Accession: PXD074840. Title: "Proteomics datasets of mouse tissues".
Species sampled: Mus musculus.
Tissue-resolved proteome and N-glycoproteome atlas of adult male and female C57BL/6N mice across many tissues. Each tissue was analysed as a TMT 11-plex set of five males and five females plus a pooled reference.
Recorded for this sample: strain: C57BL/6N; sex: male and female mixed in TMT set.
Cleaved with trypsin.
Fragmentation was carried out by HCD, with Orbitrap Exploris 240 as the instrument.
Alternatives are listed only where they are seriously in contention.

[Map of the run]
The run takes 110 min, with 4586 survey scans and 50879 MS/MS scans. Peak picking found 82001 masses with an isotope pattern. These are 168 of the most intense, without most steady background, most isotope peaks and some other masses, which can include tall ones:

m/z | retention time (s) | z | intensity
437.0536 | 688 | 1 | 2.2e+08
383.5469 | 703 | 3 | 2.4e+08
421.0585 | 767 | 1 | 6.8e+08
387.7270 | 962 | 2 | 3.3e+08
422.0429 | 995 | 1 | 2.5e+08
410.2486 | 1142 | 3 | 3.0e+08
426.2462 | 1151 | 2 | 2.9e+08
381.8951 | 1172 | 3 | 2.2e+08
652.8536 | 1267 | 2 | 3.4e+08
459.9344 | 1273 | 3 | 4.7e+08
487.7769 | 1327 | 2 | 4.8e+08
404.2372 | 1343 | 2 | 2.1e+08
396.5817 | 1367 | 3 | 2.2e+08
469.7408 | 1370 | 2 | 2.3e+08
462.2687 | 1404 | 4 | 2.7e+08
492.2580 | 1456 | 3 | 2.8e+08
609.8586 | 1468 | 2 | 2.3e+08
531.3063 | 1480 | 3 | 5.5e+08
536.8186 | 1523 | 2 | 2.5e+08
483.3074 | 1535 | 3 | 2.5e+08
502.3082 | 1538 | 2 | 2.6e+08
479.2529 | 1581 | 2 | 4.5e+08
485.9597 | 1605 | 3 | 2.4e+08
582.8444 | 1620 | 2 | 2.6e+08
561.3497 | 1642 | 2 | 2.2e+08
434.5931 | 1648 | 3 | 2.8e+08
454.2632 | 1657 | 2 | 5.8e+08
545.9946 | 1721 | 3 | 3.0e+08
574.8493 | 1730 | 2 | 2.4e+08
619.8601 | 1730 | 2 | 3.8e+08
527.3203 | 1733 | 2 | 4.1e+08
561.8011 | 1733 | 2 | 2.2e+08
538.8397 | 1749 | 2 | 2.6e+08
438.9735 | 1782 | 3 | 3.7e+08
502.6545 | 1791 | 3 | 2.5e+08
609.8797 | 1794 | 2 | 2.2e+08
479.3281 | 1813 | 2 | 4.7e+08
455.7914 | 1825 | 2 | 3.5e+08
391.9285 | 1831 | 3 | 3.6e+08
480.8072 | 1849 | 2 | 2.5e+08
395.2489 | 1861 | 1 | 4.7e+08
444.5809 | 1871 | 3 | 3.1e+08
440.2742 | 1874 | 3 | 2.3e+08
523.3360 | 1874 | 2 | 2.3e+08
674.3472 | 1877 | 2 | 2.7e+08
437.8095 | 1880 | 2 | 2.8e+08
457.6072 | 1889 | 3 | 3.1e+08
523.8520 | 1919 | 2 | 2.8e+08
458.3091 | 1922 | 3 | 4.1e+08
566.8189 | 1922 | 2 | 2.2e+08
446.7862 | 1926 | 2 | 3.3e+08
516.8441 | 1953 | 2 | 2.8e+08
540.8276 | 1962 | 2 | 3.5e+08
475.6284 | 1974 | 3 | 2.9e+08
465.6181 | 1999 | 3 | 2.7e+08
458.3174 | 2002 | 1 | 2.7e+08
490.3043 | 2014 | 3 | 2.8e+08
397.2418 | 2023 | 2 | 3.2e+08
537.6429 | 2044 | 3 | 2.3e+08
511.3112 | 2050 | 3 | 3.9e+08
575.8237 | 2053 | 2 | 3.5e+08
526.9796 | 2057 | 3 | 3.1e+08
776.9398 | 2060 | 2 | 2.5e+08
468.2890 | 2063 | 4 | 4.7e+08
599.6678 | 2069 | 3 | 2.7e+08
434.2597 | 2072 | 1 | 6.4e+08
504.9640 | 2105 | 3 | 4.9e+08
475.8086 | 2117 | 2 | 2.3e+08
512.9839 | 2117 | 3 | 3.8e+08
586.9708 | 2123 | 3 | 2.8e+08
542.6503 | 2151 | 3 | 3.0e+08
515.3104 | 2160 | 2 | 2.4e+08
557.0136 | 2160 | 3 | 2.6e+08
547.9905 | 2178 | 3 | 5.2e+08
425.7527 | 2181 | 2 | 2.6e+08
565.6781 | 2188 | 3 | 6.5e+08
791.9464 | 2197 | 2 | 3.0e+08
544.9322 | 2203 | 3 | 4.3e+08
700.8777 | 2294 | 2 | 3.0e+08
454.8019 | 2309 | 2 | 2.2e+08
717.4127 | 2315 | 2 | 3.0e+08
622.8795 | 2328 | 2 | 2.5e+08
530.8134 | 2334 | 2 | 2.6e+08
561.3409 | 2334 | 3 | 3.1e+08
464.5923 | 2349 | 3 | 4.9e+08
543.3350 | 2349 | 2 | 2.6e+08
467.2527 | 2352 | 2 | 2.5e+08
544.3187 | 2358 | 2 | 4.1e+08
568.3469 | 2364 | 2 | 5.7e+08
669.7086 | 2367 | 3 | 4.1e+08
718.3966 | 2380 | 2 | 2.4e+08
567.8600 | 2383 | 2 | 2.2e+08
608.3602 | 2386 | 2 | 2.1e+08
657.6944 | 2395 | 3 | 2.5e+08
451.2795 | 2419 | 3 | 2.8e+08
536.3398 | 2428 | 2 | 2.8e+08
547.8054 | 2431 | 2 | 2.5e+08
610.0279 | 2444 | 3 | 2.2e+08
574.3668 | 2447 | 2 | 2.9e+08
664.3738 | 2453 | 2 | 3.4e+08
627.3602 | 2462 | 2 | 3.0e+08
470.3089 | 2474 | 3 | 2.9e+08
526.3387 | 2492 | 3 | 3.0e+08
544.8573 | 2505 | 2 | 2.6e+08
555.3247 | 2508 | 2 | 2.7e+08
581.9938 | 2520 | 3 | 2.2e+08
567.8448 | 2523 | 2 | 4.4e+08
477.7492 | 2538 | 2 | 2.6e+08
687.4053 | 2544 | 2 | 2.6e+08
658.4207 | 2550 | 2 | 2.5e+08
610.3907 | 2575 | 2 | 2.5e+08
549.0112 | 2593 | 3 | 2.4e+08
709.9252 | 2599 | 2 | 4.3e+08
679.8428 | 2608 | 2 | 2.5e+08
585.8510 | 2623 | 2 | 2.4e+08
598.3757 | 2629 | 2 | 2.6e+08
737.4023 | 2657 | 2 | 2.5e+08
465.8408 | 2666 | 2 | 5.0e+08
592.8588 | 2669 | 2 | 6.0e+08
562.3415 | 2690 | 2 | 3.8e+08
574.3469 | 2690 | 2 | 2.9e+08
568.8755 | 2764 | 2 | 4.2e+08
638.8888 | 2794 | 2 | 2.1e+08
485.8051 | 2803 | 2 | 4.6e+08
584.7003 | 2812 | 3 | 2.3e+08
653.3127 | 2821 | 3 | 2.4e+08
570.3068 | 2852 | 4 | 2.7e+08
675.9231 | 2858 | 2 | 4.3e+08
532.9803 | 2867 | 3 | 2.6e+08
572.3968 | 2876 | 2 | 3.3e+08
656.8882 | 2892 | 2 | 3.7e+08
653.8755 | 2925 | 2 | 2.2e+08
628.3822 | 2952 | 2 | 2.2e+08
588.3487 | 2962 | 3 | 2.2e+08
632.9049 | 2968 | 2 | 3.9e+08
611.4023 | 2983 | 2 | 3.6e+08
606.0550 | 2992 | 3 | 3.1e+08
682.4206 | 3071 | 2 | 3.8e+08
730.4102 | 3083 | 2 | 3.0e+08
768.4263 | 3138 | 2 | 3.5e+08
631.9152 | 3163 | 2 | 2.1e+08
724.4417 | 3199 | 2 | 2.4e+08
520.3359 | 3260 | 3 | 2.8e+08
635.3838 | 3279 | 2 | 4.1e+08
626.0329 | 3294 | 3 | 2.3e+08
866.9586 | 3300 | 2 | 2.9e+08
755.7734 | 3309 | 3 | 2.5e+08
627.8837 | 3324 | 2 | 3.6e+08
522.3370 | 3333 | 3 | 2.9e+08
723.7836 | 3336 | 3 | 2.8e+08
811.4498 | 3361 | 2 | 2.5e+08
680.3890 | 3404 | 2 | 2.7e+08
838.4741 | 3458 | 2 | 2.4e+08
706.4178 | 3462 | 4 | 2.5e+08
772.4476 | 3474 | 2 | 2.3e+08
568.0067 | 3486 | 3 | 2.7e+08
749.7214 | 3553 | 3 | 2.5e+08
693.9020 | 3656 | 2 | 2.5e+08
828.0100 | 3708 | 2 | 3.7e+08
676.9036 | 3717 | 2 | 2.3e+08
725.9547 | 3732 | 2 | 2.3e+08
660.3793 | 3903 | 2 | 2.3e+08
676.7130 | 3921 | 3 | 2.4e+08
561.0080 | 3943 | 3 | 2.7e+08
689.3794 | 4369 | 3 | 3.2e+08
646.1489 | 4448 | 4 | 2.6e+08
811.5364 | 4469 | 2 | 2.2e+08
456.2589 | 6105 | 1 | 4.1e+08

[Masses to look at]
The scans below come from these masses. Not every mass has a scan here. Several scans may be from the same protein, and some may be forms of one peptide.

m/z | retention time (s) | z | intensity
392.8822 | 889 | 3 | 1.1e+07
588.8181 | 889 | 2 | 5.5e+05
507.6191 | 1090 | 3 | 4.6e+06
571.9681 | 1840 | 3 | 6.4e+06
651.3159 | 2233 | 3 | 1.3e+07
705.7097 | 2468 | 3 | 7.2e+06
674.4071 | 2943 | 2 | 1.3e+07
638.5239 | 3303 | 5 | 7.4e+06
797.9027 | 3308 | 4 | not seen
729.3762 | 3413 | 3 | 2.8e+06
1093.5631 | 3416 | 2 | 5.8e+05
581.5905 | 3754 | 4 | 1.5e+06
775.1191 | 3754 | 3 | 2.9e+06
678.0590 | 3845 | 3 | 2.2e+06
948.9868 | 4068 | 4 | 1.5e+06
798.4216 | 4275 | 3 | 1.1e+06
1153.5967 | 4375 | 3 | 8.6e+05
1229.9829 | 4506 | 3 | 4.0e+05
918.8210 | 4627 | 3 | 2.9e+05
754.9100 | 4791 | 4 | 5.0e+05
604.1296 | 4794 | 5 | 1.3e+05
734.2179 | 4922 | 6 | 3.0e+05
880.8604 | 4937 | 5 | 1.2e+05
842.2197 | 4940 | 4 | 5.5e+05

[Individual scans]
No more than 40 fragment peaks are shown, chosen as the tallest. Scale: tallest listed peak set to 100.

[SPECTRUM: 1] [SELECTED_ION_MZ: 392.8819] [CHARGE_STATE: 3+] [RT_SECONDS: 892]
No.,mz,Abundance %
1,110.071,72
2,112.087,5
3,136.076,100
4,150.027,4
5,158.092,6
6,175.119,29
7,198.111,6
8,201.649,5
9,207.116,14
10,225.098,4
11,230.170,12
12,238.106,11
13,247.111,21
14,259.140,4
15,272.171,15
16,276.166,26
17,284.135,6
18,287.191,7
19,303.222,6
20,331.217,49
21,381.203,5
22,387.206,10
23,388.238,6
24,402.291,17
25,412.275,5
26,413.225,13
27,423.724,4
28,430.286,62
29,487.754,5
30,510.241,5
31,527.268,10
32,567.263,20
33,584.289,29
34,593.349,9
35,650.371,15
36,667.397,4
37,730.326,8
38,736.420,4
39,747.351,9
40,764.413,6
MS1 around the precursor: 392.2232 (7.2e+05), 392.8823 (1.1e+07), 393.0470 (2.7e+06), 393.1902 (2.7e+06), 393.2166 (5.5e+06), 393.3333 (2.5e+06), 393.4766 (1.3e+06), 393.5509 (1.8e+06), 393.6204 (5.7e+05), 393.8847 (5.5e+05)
Interpreted peaks:
175.119	y1
276.166	y2
413.225	y3
207.116	y3++
527.268	y4
584.289	y5
747.351	y6
331.217	b1
430.286	b2
593.349	b3
650.371	b4
764.413	b5
158.092	y1-NH3
259.140	y2-NH3
198.111	y3-H2O++
510.241	y4-NH3
567.263	y5-NH3
284.135	y5-NH3++
730.326	y6-NH3
412.275	b2-H2O
303.222	a1
402.291	a2
736.420	a5
387.206	precursor-NH3+++
110.071	imm. H
112.087	imm. R-NH3
136.076	imm. Y
230.170	whole tag
Possible peptides: {"(+229.16)-TVYGNHTR": "high, 99%"}

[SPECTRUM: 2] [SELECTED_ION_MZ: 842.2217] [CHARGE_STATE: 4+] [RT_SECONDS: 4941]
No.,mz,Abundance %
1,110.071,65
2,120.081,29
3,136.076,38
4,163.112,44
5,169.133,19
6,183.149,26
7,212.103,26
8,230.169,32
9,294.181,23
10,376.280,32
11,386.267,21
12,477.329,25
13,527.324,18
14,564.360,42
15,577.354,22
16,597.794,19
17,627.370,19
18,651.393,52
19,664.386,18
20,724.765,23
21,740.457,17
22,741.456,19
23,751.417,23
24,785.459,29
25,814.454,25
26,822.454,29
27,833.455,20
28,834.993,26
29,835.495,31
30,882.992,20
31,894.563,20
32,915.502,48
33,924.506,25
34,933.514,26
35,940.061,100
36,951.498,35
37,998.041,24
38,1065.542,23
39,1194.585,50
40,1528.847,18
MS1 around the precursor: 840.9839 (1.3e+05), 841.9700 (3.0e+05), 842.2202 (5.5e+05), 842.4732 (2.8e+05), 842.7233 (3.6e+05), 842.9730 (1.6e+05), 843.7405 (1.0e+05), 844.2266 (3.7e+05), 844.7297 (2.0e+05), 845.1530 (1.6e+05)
Interpreted peaks:
376.280	y1
477.329	y2
564.360	y3
651.393	y4
814.454	y5
915.502	y6
386.267	b2
627.370	b5
740.457	b6
1528.847	b14
833.455	b15++
882.992	b16++
933.514	b17++
924.506	b17-H2O++
998.041	b18-H2O++
110.071	imm. H
120.081	imm. F
136.076	imm. Y
741.456	b6 13C
Possible peptides: {"(+229.16)-GVPGSIVN(+0.98)VSSMVAHVTFPNLITYSSTK(+229.16) isolated at M+1": "fairly high, 85%"}

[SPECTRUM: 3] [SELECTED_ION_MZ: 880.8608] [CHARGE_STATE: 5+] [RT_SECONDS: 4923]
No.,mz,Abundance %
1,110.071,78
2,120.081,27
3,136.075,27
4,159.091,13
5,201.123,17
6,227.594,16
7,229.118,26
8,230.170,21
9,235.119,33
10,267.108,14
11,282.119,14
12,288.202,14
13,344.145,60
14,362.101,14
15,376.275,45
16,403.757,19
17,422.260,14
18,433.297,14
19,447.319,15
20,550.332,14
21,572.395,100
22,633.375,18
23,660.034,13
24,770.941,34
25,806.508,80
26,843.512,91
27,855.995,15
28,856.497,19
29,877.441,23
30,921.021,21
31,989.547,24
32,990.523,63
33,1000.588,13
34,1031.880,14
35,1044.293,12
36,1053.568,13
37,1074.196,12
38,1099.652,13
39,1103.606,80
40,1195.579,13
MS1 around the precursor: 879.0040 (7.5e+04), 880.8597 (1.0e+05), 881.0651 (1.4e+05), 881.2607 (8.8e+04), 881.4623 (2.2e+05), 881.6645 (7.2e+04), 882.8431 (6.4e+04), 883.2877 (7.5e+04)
Interpreted peaks:
376.275	y1
572.395	y3
806.508	y5
403.757	y5++
1000.588	y7
1099.652	y8
550.332	y8++
770.941	y13++
855.995	y15++
1053.568	y18++
229.118	b2
344.145	b3
1195.579	b11
201.123	a2
235.119	internal HP
267.108	internal EH
282.119	internal SGH
362.101	internal DDM
110.071	imm. H
230.170	whole tag
856.497	y15++ 13C
Possible peptides: {"IDDMLNVSGHLLSTAEVESALVEHEAVAEAAVVGHPHPVK(+229.16)": "fairly high, 90%"}

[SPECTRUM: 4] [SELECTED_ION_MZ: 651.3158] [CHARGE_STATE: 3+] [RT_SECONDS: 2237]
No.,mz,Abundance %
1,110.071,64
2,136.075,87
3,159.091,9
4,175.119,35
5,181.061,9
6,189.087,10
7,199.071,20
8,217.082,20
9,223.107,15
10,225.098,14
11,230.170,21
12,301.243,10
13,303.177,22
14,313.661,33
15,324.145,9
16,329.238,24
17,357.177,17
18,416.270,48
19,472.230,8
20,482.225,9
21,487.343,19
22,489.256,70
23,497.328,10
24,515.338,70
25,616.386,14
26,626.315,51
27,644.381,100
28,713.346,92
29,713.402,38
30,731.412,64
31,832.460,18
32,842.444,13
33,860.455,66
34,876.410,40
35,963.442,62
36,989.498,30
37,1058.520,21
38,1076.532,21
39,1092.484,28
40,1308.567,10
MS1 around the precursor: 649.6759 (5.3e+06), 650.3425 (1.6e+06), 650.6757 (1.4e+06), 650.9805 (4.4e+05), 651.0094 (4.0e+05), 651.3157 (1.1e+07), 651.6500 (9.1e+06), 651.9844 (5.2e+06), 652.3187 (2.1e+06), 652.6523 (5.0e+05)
Interpreted peaks:
175.119	y1
303.177	y2
489.256	y3
626.315	y4
313.661	y4++
713.346	y5
357.177	y5++
876.410	y6
963.442	y7
482.225	y7++
1092.484	y8
1308.567	y10
329.238	b1
416.270	b2
515.338	b3
644.381	b4
731.412	b5
860.455	b6
989.498	b7
1076.532	b8
472.230	y3-NH3
497.328	b3-H2O
713.402	b5-H2O
842.444	b6-H2O
1058.520	b8-H2O
301.243	a1
487.343	a3
616.386	a4
832.460	a6
189.087	internal ES-CO
199.071	internal ES-H2O
217.082	internal ES
225.098	internal SH
324.145	internal HW
110.071	imm. H
136.075	imm. Y
159.091	imm. W
230.170	whole tag
Possible peptides: {"(+229.16)-VSVESEESYSHWQR": "high, 99%"}

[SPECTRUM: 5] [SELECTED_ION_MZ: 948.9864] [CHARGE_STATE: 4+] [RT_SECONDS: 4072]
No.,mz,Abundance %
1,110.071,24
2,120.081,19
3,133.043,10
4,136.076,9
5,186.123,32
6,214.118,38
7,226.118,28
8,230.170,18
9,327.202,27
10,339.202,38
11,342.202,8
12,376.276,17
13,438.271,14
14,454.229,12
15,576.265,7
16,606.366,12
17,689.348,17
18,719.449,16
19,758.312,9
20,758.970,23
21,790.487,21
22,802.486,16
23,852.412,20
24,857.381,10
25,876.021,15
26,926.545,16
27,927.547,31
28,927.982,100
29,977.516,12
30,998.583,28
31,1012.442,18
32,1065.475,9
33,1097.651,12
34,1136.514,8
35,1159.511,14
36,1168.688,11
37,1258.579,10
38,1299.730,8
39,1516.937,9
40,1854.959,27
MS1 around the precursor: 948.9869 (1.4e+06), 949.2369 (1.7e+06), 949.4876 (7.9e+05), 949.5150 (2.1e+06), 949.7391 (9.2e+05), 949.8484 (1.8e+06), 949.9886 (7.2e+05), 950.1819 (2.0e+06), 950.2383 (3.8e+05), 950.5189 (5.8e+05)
Interpreted peaks:
376.276	y1
1516.937	y9
758.970	y9++
802.486	y10++
876.021	y11++
926.545	y12++
576.265	b3
689.348	b4
852.412	b5
1012.442	b6
1159.511	b7
1258.579	b8
110.071	imm. H
120.081	imm. F
133.043	imm. C(cam)
136.076	imm. Y
230.170	whole tag
Possible peptides: {"(+229.16)-GEC(+57.02)LYC(+57.02)FVTLC(+57.02)DGHTFSPTLTEELK(+229.16)K(+229.16)": "fairly high, 90%"}

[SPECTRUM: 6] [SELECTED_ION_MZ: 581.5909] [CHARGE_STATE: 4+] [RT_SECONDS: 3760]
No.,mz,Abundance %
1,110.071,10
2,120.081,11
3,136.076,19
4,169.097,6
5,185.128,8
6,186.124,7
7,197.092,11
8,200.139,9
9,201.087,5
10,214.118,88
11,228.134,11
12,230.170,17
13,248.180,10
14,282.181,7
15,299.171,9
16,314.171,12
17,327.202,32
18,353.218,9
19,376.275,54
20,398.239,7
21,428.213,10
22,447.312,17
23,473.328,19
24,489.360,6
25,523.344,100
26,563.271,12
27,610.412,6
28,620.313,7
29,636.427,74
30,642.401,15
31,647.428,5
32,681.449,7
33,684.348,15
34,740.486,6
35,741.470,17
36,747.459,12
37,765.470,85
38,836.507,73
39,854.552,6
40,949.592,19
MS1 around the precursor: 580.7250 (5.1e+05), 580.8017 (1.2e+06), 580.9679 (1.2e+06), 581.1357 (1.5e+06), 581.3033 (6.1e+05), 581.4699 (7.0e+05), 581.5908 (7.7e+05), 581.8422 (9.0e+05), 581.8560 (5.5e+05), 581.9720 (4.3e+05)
Interpreted peaks:
376.275	y1
473.328	y2
740.486	y5
610.412	b4
681.449	b5
136.076	imm. Y
230.170	whole tag
Possible peptides: {"(+229.16)-IGPIATPDYIQNAPGLPK(+229.16)": "fairly high, 90%"}

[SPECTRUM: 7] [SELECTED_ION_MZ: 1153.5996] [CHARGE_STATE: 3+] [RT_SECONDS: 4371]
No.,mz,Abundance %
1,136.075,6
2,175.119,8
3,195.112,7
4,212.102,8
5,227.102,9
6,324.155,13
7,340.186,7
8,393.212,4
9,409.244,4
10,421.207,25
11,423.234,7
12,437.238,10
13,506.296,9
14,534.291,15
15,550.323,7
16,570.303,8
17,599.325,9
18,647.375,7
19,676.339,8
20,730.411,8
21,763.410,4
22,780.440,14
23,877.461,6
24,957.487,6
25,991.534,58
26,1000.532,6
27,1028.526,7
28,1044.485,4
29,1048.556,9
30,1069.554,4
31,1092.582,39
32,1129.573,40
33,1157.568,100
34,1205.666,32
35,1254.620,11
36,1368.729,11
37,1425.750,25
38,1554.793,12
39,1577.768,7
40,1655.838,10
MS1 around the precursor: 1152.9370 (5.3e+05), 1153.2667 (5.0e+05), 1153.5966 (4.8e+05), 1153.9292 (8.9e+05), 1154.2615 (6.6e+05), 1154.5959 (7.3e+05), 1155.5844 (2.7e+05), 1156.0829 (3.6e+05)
Interpreted peaks:
175.119	y1
423.234	y3
570.303	y4
780.440	y6
991.534	y8
1092.582	y9
1205.666	y10
1368.729	y11
1425.750	y12
1554.793	y13
1655.838	y14
599.325	b5
957.487	b8
1028.526	b9
1157.568	b10
1254.620	b11
676.339	b12++
1577.768	b14
763.410	y6-NH3
877.461	y7-NH3
1000.532	a9
1129.573	a10
195.112	internal PP
212.102	internal PN
227.102	internal EP
324.155	internal EPP
340.186	internal PEL
421.207	internal EPPP
437.238	internal PPEL
534.291	internal PPPEL
550.323	internal PPELL
647.375	internal PPPELL
136.075	imm. Y
Possible peptides: {"INSQRPFNAEPPPELLTEGYITPNPIFFTR": "high, 99%"}

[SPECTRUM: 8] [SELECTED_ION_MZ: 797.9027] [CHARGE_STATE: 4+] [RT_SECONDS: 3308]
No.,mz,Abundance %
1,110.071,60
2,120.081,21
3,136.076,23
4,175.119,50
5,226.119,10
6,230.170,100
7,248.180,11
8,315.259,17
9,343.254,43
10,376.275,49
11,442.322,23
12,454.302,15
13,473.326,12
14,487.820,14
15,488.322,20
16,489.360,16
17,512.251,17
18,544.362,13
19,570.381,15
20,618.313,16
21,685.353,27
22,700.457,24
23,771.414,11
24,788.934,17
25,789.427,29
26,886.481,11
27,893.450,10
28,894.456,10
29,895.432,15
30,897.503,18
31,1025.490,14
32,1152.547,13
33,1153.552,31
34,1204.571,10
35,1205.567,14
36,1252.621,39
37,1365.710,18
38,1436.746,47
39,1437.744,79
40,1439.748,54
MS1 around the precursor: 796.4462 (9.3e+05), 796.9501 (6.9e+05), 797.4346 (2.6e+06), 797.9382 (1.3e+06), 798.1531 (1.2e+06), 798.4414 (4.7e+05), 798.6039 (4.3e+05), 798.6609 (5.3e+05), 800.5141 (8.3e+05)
Interpreted peaks:
175.119	y1
343.254	b1
771.414	b5
512.251	b7++
893.450	y7-NH3
1025.490	b18-NH3++
315.259	a1
110.071	imm. H
120.081	imm. F
230.170	whole tag
894.456	y7-NH3 13C
Possible peptides: {"(+229.16)-IAQNDHDLGDTSTVADPSVINHLFSHR": "low, 60%"}

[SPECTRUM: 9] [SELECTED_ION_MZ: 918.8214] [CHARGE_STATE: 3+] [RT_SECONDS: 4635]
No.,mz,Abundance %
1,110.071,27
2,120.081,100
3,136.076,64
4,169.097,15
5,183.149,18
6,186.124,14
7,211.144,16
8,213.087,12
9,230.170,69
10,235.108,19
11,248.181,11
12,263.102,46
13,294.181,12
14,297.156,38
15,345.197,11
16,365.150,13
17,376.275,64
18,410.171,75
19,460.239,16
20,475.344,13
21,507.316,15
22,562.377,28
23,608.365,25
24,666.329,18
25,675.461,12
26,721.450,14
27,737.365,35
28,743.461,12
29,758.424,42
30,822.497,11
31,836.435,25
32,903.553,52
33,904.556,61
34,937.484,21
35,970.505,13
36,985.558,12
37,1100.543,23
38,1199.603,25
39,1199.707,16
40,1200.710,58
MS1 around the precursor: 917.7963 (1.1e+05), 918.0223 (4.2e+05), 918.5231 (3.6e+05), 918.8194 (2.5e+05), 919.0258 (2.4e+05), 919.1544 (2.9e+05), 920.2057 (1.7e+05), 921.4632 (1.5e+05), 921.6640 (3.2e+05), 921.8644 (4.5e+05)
Interpreted peaks:
376.275	y1
507.316	y2
608.365	y3
721.450	y4
822.497	y5
985.558	y6
345.197	b1
666.329	b4
737.365	b5
836.435	b6
937.484	b7
1100.543	b8
1199.603	b9
136.076	imm. Y
230.170	whole tag
Possible peptides: {"(+229.16)-DGTYAVTYVPLTAGMYTLTMK(+229.16)": "high, 99%"}

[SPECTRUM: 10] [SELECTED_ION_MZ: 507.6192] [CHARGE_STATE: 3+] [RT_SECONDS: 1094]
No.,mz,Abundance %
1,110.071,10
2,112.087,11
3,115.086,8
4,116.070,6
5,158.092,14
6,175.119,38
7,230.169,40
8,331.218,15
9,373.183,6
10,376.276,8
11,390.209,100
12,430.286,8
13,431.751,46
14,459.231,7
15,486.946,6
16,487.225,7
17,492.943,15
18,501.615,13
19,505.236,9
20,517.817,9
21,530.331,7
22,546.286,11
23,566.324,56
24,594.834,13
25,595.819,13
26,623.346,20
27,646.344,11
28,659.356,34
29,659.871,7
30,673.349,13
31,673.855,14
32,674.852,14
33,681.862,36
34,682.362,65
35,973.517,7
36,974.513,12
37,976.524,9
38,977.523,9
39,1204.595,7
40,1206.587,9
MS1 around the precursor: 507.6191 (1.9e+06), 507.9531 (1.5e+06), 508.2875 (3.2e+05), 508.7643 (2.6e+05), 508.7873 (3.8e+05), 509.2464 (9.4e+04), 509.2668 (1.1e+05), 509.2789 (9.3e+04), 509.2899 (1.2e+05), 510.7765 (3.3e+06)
Interpreted peaks:
175.119	y1
505.236	y4
431.751	y5++
977.523	y6
546.286	y7++
430.286	b2
659.356	b4
158.092	y1-NH3
487.225	y4-H2O
501.615	precursor-H2O+++
112.087	imm. R-NH3
230.169	whole tag
Possible peptides: {"(+229.16)-VTNDK(+229.16)SNER": "medium, 80%", "(+229.16)-TVNDK(+229.16)SNER": "very low, 15%"}

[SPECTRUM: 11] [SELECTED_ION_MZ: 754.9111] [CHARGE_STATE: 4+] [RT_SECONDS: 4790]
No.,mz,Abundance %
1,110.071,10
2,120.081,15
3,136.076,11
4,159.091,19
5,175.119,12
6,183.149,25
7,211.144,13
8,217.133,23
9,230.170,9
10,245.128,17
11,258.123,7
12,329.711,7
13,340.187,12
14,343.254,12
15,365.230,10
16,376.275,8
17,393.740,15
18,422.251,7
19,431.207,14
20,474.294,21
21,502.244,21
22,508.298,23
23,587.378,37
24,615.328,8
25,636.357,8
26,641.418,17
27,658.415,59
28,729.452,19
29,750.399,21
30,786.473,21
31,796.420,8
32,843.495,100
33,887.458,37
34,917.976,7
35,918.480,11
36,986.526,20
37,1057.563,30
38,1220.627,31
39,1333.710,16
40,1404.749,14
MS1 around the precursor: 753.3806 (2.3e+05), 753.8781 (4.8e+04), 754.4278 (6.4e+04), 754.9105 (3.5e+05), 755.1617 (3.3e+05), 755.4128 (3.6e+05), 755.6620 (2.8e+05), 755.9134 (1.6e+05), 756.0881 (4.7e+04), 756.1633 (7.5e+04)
Interpreted peaks:
175.119	y1
508.298	y4
636.357	y5
750.399	y6
887.458	y7
986.526	y8
1057.563	y9
1220.627	y10
1333.710	y11
1404.749	y12
917.976	y15++
343.254	b1
474.294	b2
587.378	b3
658.415	b4
729.452	b5
786.473	b6
843.495	b7
183.149	internal PL-CO
211.144	internal PL
217.133	internal PF-CO
245.128	internal PF
258.123	internal WA
340.187	internal PLE
431.207	internal PFW
502.244	internal PFWA
615.328	internal PFWAL
110.071	imm. H
120.081	imm. F
136.076	imm. Y
159.091	imm. W
230.170	whole tag
918.480	y15++ 13C
Possible peptides: {"(+229.16)-LMLAAGGPLEPFWALYAVHNQPHVR": "high, 99%"}

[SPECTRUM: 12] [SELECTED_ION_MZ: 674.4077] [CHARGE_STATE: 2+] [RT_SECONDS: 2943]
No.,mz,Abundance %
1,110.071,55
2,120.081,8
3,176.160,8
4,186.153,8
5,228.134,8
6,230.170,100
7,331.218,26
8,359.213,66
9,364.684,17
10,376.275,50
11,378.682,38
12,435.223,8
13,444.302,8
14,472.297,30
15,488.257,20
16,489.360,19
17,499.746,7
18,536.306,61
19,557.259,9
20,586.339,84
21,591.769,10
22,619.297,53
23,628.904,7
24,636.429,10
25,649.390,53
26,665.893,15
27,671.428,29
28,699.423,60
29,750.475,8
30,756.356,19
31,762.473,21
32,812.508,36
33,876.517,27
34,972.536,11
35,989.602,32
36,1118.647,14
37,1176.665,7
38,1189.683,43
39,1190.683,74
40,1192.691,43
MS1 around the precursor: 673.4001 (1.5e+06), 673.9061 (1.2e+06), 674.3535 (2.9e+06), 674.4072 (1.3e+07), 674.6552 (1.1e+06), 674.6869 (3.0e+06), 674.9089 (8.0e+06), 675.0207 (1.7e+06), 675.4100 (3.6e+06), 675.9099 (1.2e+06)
Interpreted peaks:
376.275	y1
536.306	y2
649.390	y3
762.473	y4
876.517	y5
989.602	y6
359.213	b1
472.297	b2
586.339	b3
699.423	b4
812.508	b5
972.536	b6
331.218	a1
444.302	a2
671.428	a4
665.893	precursor-NH3++
228.134	internal LN
230.170	whole tag
Possible peptides: {"(+229.16)-ELNIIC(+57.02)K(+229.16)": "high, 99%"}
Probable second peptide in the scan: (+229.16)-EEMHLEDSANFIK(+229.16), charge 3, m/z 674.35; its peaks: b2 488.257, y2 489.360, b3 619.297, y3 636.429, y4 750.475, b4 756.356

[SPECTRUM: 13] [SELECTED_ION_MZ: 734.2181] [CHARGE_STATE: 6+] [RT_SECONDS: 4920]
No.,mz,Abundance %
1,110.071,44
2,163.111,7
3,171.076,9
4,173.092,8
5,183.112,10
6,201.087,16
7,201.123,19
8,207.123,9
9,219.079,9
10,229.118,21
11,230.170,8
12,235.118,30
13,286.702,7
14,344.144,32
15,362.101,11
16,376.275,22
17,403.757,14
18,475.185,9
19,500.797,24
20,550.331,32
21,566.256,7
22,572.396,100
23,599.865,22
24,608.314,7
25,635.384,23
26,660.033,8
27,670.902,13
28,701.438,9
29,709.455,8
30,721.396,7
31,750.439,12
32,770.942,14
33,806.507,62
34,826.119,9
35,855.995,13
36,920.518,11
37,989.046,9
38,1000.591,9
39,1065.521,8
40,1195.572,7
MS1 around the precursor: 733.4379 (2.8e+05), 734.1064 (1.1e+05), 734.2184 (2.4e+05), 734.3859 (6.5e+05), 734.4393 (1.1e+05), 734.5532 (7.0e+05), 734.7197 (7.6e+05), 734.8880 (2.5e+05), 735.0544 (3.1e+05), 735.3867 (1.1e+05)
The same neutral mass as scan 3, at another charge and at about the same time. Shared peaks include scan 3's y1, y3, y5, y5++, y7, y8++, y13++ and y15++.
Interpreted peaks:
376.275	y1
572.396	y3
286.702	y3++
709.455	y4
806.507	y5
403.757	y5++
1000.591	y7
500.797	y7++
550.331	y8++
599.865	y9++
635.384	y10++
670.902	y11++
770.942	y13++
855.995	y15++
920.518	y16++
989.046	y17++
826.119	y22+++
229.118	b2
344.144	b3
475.185	b4
1195.572	b11
201.123	a2
173.092	internal TA
201.087	internal AE
207.123	internal HP-CO
235.118	internal HP
362.101	internal DDM
110.071	imm. H
230.170	whole tag
Possible peptides: {"IDDMLNVSGHLLSTAEVESALVEHEAVAEAAVVGHPHPVK(+229.16)": "fairly high, 90%"}

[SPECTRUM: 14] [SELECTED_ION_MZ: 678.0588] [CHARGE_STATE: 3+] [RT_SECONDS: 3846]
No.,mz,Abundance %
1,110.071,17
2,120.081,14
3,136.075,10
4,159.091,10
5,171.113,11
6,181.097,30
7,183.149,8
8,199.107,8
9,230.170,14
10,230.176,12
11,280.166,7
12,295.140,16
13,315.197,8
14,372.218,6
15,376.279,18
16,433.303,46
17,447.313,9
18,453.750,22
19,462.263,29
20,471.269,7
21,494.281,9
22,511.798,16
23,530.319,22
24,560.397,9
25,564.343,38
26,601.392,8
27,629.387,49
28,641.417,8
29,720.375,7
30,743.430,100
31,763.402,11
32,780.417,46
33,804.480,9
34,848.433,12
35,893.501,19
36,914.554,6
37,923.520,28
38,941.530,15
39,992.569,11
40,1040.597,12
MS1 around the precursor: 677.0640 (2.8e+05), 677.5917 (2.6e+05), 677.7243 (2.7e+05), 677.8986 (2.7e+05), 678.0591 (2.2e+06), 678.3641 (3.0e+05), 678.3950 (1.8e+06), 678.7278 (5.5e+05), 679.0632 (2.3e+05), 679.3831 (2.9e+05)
Interpreted peaks:
376.279	y1
433.303	y2
564.343	y3
780.417	y5
893.501	y6
992.569	y7
530.319	b3
629.387	b4
743.430	b5
941.530	b7
1040.597	b8
923.520	b7-H2O
601.392	a4
171.113	internal PT-CO
181.097	internal PT-H2O
199.107	internal PT
230.170	whole tag
Possible peptides: {"(+229.16)-VNSVNPTVVLTDMGK(+229.16)": "fairly high, 90%"}

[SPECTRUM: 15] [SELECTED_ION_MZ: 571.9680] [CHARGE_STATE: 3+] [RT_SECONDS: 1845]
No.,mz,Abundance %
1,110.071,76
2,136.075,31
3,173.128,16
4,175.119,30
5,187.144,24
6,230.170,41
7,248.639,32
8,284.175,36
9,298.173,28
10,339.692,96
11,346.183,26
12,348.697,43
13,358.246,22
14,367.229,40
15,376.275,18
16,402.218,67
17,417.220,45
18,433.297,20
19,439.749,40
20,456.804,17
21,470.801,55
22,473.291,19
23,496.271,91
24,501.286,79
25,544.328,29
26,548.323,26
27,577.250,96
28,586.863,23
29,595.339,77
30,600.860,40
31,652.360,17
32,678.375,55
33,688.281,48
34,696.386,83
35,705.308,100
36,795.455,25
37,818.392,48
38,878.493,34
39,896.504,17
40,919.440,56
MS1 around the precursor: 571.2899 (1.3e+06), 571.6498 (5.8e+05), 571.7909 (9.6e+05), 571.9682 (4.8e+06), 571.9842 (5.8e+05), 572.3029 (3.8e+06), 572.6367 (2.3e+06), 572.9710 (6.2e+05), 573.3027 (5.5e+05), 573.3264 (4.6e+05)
Interpreted peaks:
175.119	y1
346.183	y3
417.220	y4
577.250	y5
705.308	y6
818.392	y7
919.440	y8
367.229	b1
496.271	b2
248.639	b2++
595.339	b3
298.173	b3++
696.386	b4
348.697	b4++
795.455	b5
896.504	b6
688.281	y6-NH3
678.375	b4-H2O
339.692	b4-H2O++
878.493	b6-H2O
439.749	b6-H2O++
110.071	imm. H
230.170	whole tag
Possible peptides: {"(+229.16)-HEVTVTLQC(+57.02)AGNR": "high, 99%"}

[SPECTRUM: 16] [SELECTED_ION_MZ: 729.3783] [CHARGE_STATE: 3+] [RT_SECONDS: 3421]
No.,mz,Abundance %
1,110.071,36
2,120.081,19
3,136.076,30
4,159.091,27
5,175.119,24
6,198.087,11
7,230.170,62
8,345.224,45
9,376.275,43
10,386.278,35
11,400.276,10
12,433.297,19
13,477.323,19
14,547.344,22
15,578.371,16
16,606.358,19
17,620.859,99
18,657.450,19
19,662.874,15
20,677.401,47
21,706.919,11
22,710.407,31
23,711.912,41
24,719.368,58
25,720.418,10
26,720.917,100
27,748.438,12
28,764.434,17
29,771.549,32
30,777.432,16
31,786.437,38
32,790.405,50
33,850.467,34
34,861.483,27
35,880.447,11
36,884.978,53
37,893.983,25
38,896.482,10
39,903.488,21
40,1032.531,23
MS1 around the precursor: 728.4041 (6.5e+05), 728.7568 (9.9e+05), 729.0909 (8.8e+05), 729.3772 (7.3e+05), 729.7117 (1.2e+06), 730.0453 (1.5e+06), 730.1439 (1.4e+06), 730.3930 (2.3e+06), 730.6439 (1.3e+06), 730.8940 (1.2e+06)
Interpreted peaks:
376.275	y1
477.323	y2
578.371	y3
764.434	y5
861.483	y6
400.276	b2
547.344	b3
710.407	b4
896.482	b5
120.081	imm. F
136.076	imm. Y
159.091	imm. W
230.170	whole tag
Possible peptides: {"(+229.16)-VAFYWEGNEPGETTK(+229.16)": "high, 99%"}

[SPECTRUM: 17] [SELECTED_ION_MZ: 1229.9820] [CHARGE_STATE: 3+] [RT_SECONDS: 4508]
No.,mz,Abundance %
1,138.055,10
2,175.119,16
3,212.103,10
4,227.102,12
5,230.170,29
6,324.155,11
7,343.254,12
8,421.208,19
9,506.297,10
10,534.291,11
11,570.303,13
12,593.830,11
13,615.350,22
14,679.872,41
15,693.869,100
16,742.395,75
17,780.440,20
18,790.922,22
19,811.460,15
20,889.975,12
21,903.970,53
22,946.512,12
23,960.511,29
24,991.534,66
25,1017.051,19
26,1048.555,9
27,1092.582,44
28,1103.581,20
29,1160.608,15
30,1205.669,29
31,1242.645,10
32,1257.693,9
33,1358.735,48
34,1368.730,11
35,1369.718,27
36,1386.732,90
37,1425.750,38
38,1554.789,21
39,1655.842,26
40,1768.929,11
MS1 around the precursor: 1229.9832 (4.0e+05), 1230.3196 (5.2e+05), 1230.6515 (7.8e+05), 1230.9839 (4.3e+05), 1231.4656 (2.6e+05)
Against scan 7, the neutral mass is about 229.15 Da heavier. Shared peaks include that scan's y6, y8, y9, y10, y11, y12, y13 and y14. Moved by the same mass, divided by the ion's charge: that scan's b9 to 1257.693, b10 to 1386.732, b12++ to 790.922.
Interpreted peaks:
175.119	y1
570.303	y4
780.440	y6
991.534	y8
1092.582	y9
1205.669	y10
1368.730	y11
1425.750	y12
1554.789	y13
1655.842	y14
1768.929	y15
343.254	b1
593.830	b8++
1257.693	b9
1386.732	b10
693.869	b10++
742.395	b11++
790.922	b12++
903.970	b14++
960.511	b15++
1017.051	b16++
1160.608	b19++
1242.645	y22-H2O++
811.460	b5-NH3
1358.735	a10
212.103	internal PN
227.102	internal EP
324.155	internal EPP
421.208	internal EPPP
534.291	internal PPPEL
230.170	whole tag
Possible peptides: {"(+229.16)-INSQRPFNAEPPPELLTEGYITPNPIFFTR": "high, 99%"}

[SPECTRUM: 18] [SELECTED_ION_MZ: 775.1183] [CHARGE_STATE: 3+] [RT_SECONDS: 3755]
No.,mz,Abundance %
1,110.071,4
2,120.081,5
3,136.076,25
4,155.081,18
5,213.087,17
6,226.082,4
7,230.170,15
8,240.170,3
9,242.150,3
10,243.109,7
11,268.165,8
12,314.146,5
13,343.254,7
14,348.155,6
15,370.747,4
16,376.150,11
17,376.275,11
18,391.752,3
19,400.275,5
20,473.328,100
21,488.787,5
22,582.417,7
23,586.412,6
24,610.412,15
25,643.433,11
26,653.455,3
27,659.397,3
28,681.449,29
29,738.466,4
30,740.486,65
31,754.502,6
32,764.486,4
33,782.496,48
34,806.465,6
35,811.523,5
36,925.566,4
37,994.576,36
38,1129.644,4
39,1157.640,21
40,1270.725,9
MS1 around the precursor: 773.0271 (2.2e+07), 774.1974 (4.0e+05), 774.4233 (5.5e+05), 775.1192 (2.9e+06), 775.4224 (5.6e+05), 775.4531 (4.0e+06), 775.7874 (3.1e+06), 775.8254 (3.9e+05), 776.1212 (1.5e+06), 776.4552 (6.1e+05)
The same neutral mass as scan 6, at another charge and at about the same time. Shared peaks include that scan's b4, b5, y1, y2 and y5.
Interpreted peaks:
376.275	y1
473.328	y2
586.412	y3
643.433	y4
740.486	y5
370.747	y5++
811.523	y6
925.566	y7
343.254	b1
400.275	b2
610.412	b4
681.449	b5
782.496	b6
994.576	b8
1157.640	b9
1270.725	b10
764.486	b6-H2O
582.417	a4
653.455	a5
754.502	a6
1129.644	a9
155.081	internal GP
213.087	internal PD
242.150	internal IQ
243.109	internal QN
268.165	internal GPI
314.146	internal QNA
376.150	internal PDY
136.076	imm. Y
230.170	whole tag
Possible peptides: {"(+229.16)-IGPIATPDYIQNAPGLPK(+229.16)": "high, 99%"}

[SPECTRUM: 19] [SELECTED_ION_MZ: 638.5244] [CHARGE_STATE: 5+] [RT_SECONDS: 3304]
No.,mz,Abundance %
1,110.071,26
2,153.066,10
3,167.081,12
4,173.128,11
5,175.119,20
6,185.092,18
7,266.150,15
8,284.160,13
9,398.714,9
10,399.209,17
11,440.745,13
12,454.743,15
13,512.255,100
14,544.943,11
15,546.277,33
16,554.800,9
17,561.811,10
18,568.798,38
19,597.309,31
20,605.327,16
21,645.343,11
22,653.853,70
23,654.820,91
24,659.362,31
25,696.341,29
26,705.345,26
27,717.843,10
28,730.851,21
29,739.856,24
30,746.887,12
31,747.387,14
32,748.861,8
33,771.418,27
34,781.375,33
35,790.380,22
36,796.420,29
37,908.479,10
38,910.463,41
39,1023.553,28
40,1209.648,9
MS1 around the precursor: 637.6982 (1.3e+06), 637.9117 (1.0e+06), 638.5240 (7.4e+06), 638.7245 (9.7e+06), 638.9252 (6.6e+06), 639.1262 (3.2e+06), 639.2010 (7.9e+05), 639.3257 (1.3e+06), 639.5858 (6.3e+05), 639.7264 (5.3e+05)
Interpreted peaks:
175.119	y1
399.209	y3
546.277	y4
659.362	y5
796.420	y6
398.714	y6++
910.463	y7
1023.553	y8
561.811	y9++
1209.648	y10
605.327	y10++
653.853	y11++
746.887	y13++
771.418	b5
908.479	b6
454.743	b6++
512.255	b7++
568.798	b8++
597.309	b9++
654.820	b10++
705.345	b11++
748.861	b12++
645.343	y11-NH3++
696.341	b11-H2O++
739.856	b12-H2O++
790.380	b13-H2O++
167.081	internal PS-H2O
185.092	internal PS
266.150	internal PSV-H2O
284.160	internal PSV
110.071	imm. H
747.387	y13++ 13C
Possible peptides: {"(+229.16)-IAQNDHDLGDTSTVADPSVINHLFSHR": "high, 99%"}

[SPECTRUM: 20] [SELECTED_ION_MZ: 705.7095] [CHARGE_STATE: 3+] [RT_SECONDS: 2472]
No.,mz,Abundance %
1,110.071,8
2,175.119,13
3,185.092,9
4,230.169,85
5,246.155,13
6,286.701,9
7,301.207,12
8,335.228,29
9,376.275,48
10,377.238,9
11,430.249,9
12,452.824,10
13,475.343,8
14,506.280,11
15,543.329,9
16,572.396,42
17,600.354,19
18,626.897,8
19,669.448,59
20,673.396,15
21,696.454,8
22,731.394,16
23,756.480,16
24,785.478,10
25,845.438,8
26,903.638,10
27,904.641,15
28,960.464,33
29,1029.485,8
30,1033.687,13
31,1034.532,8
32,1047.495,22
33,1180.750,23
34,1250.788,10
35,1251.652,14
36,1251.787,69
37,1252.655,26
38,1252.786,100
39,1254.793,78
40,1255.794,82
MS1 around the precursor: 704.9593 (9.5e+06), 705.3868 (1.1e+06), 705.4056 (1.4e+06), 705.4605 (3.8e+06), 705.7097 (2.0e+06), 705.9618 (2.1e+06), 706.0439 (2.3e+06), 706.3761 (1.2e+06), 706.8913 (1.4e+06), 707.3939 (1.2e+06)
Interpreted peaks:
376.275	y1
475.343	y2
572.396	y3
286.701	y3++
669.448	y4
335.228	y4++
756.480	y5
301.207	b1
430.249	b2
543.329	b3
600.354	b4
731.394	b5
845.438	b6
960.464	b7
1047.495	b8
1029.485	b8-H2O
230.169	whole tag
Possible peptides: {"(+229.16)-AELGMNDSPSQSPPVK(+229.16)": "high, 99%"}

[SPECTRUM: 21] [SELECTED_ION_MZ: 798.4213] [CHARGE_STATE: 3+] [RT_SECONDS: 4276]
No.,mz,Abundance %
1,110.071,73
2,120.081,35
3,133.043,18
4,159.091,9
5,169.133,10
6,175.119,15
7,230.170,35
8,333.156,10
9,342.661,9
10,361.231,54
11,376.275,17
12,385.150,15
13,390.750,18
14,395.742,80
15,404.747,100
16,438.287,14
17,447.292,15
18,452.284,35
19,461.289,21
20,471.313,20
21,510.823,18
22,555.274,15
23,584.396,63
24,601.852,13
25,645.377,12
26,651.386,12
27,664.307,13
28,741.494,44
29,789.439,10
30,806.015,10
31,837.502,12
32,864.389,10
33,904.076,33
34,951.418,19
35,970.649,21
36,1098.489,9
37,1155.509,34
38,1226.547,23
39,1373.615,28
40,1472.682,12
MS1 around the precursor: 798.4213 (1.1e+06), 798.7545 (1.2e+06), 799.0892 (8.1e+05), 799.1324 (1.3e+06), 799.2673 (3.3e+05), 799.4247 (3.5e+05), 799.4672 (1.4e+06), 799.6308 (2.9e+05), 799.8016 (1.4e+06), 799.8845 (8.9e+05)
Interpreted peaks:
175.119	y1
664.307	y5
864.389	y7
951.418	y8
1098.489	y9
1155.509	y10
1226.547	y11
1373.615	y12
1472.682	y13
471.313	b3
584.396	b4
361.231	b5++
404.747	b6++
461.289	b7++
510.823	b8++
395.742	b6-H2O++
452.284	b7-H2O++
110.071	imm. H
120.081	imm. F
133.043	imm. C(cam)
230.170	whole tag
Possible peptides: {"(+229.16)-LGALHSIVFAGFSAESLC(+57.02)ER": "high, 99%"}

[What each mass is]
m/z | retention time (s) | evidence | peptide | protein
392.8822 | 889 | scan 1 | (+229.16)-TVYGNHTR | Acss2
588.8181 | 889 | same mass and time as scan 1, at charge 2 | (+229.16)-TVYGNHTR | Acss2
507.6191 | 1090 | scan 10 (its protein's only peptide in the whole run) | (+229.16)-VTNDK(+229.16)SNER (uncertain) | Abca14, if the peptide is right (rests on one peptide)
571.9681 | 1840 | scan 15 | (+229.16)-HEVTVTLQC(+57.02)AGNR | Suox
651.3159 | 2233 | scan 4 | (+229.16)-VSVESEESYSHWQR | Suox
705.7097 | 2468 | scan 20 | (+229.16)-AELGMNDSPSQSPPVK(+229.16) | Acss2
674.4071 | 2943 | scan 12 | (+229.16)-ELNIIC(+57.02)K(+229.16) | Suox
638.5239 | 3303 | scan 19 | (+229.16)-IAQNDHDLGDTSTVADPSVINHLFSHR | Acss2
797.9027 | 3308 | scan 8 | (+229.16)-IAQNDHDLGDTSTVADPSVINHLFSHR (uncertain) | Acss2, if the peptide is right
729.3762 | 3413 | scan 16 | (+229.16)-VAFYWEGNEPGETTK(+229.16) | Acss2
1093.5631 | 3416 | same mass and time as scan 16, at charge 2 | (+229.16)-VAFYWEGNEPGETTK(+229.16) | Acss2
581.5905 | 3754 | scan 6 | (+229.16)-IGPIATPDYIQNAPGLPK(+229.16) | Acss2
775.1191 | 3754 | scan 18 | (+229.16)-IGPIATPDYIQNAPGLPK(+229.16) | Acss2
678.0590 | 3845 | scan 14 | (+229.16)-VNSVNPTVVLTDMGK(+229.16) | Cbr2
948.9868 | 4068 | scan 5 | (+229.16)-GEC(+57.02)LYC(+57.02)FVTLC(+57.02)DGHTFSPTLTEELK(+229.16)K(+229.16) | Acss2
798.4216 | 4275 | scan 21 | (+229.16)-LGALHSIVFAGFSAESLC(+57.02)ER | Acss2
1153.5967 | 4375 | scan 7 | INSQRPFNAEPPPELLTEGYITPNPIFFTR | Suox
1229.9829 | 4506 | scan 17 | (+229.16)-INSQRPFNAEPPPELLTEGYITPNPIFFTR | Suox
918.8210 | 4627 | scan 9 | (+229.16)-DGTYAVTYVPLTAGMYTLTMK(+229.16) | Flnb
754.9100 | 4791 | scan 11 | (+229.16)-LMLAAGGPLEPFWALYAVHNQPHVR | Suox
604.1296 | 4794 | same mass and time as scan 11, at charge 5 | (+229.16)-LMLAAGGPLEPFWALYAVHNQPHVR | Suox
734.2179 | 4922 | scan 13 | IDDMLNVSGHLLSTAEVESALVEHEAVAEAAVVGHPHPVK(+229.16) | Acss2
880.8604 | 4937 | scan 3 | IDDMLNVSGHLLSTAEVESALVEHEAVAEAAVVGHPHPVK(+229.16) | Acss2
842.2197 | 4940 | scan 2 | (+229.16)-GVPGSIVN(+0.98)VSSMVAHVTFPNLITYSSTK(+229.16) isolated at M+1 | Cbr2

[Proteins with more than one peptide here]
- Scans 1, 3, 5, 6, 13, 16, 18, 19, 20 and 21: 8 peptides of Acetyl-coenzyme A synthetase, cytoplasmic (Acss2, Q9QXG4). These scans cover residues 121-135, 183-202, 256-271, 528-535, 568-633, 639-656 and 670-696 of its 701 residues. Scan 8 may belong here too.
- Scans 2 and 14: 2 peptides of Carbonyl reductase [NADPH] 2 (Cbr2, P08074). These scans cover residues 126-153 and 174-188 of its 244 residues.
- Scans 4, 7, 11, 12, 15 and 17: 5 peptides of Sulfite oxidase, mitochondrial (Suox, Q8R086). These scans cover residues 126-150, 189-218, 257-269, 385-398 and 504-510 of its 546 residues.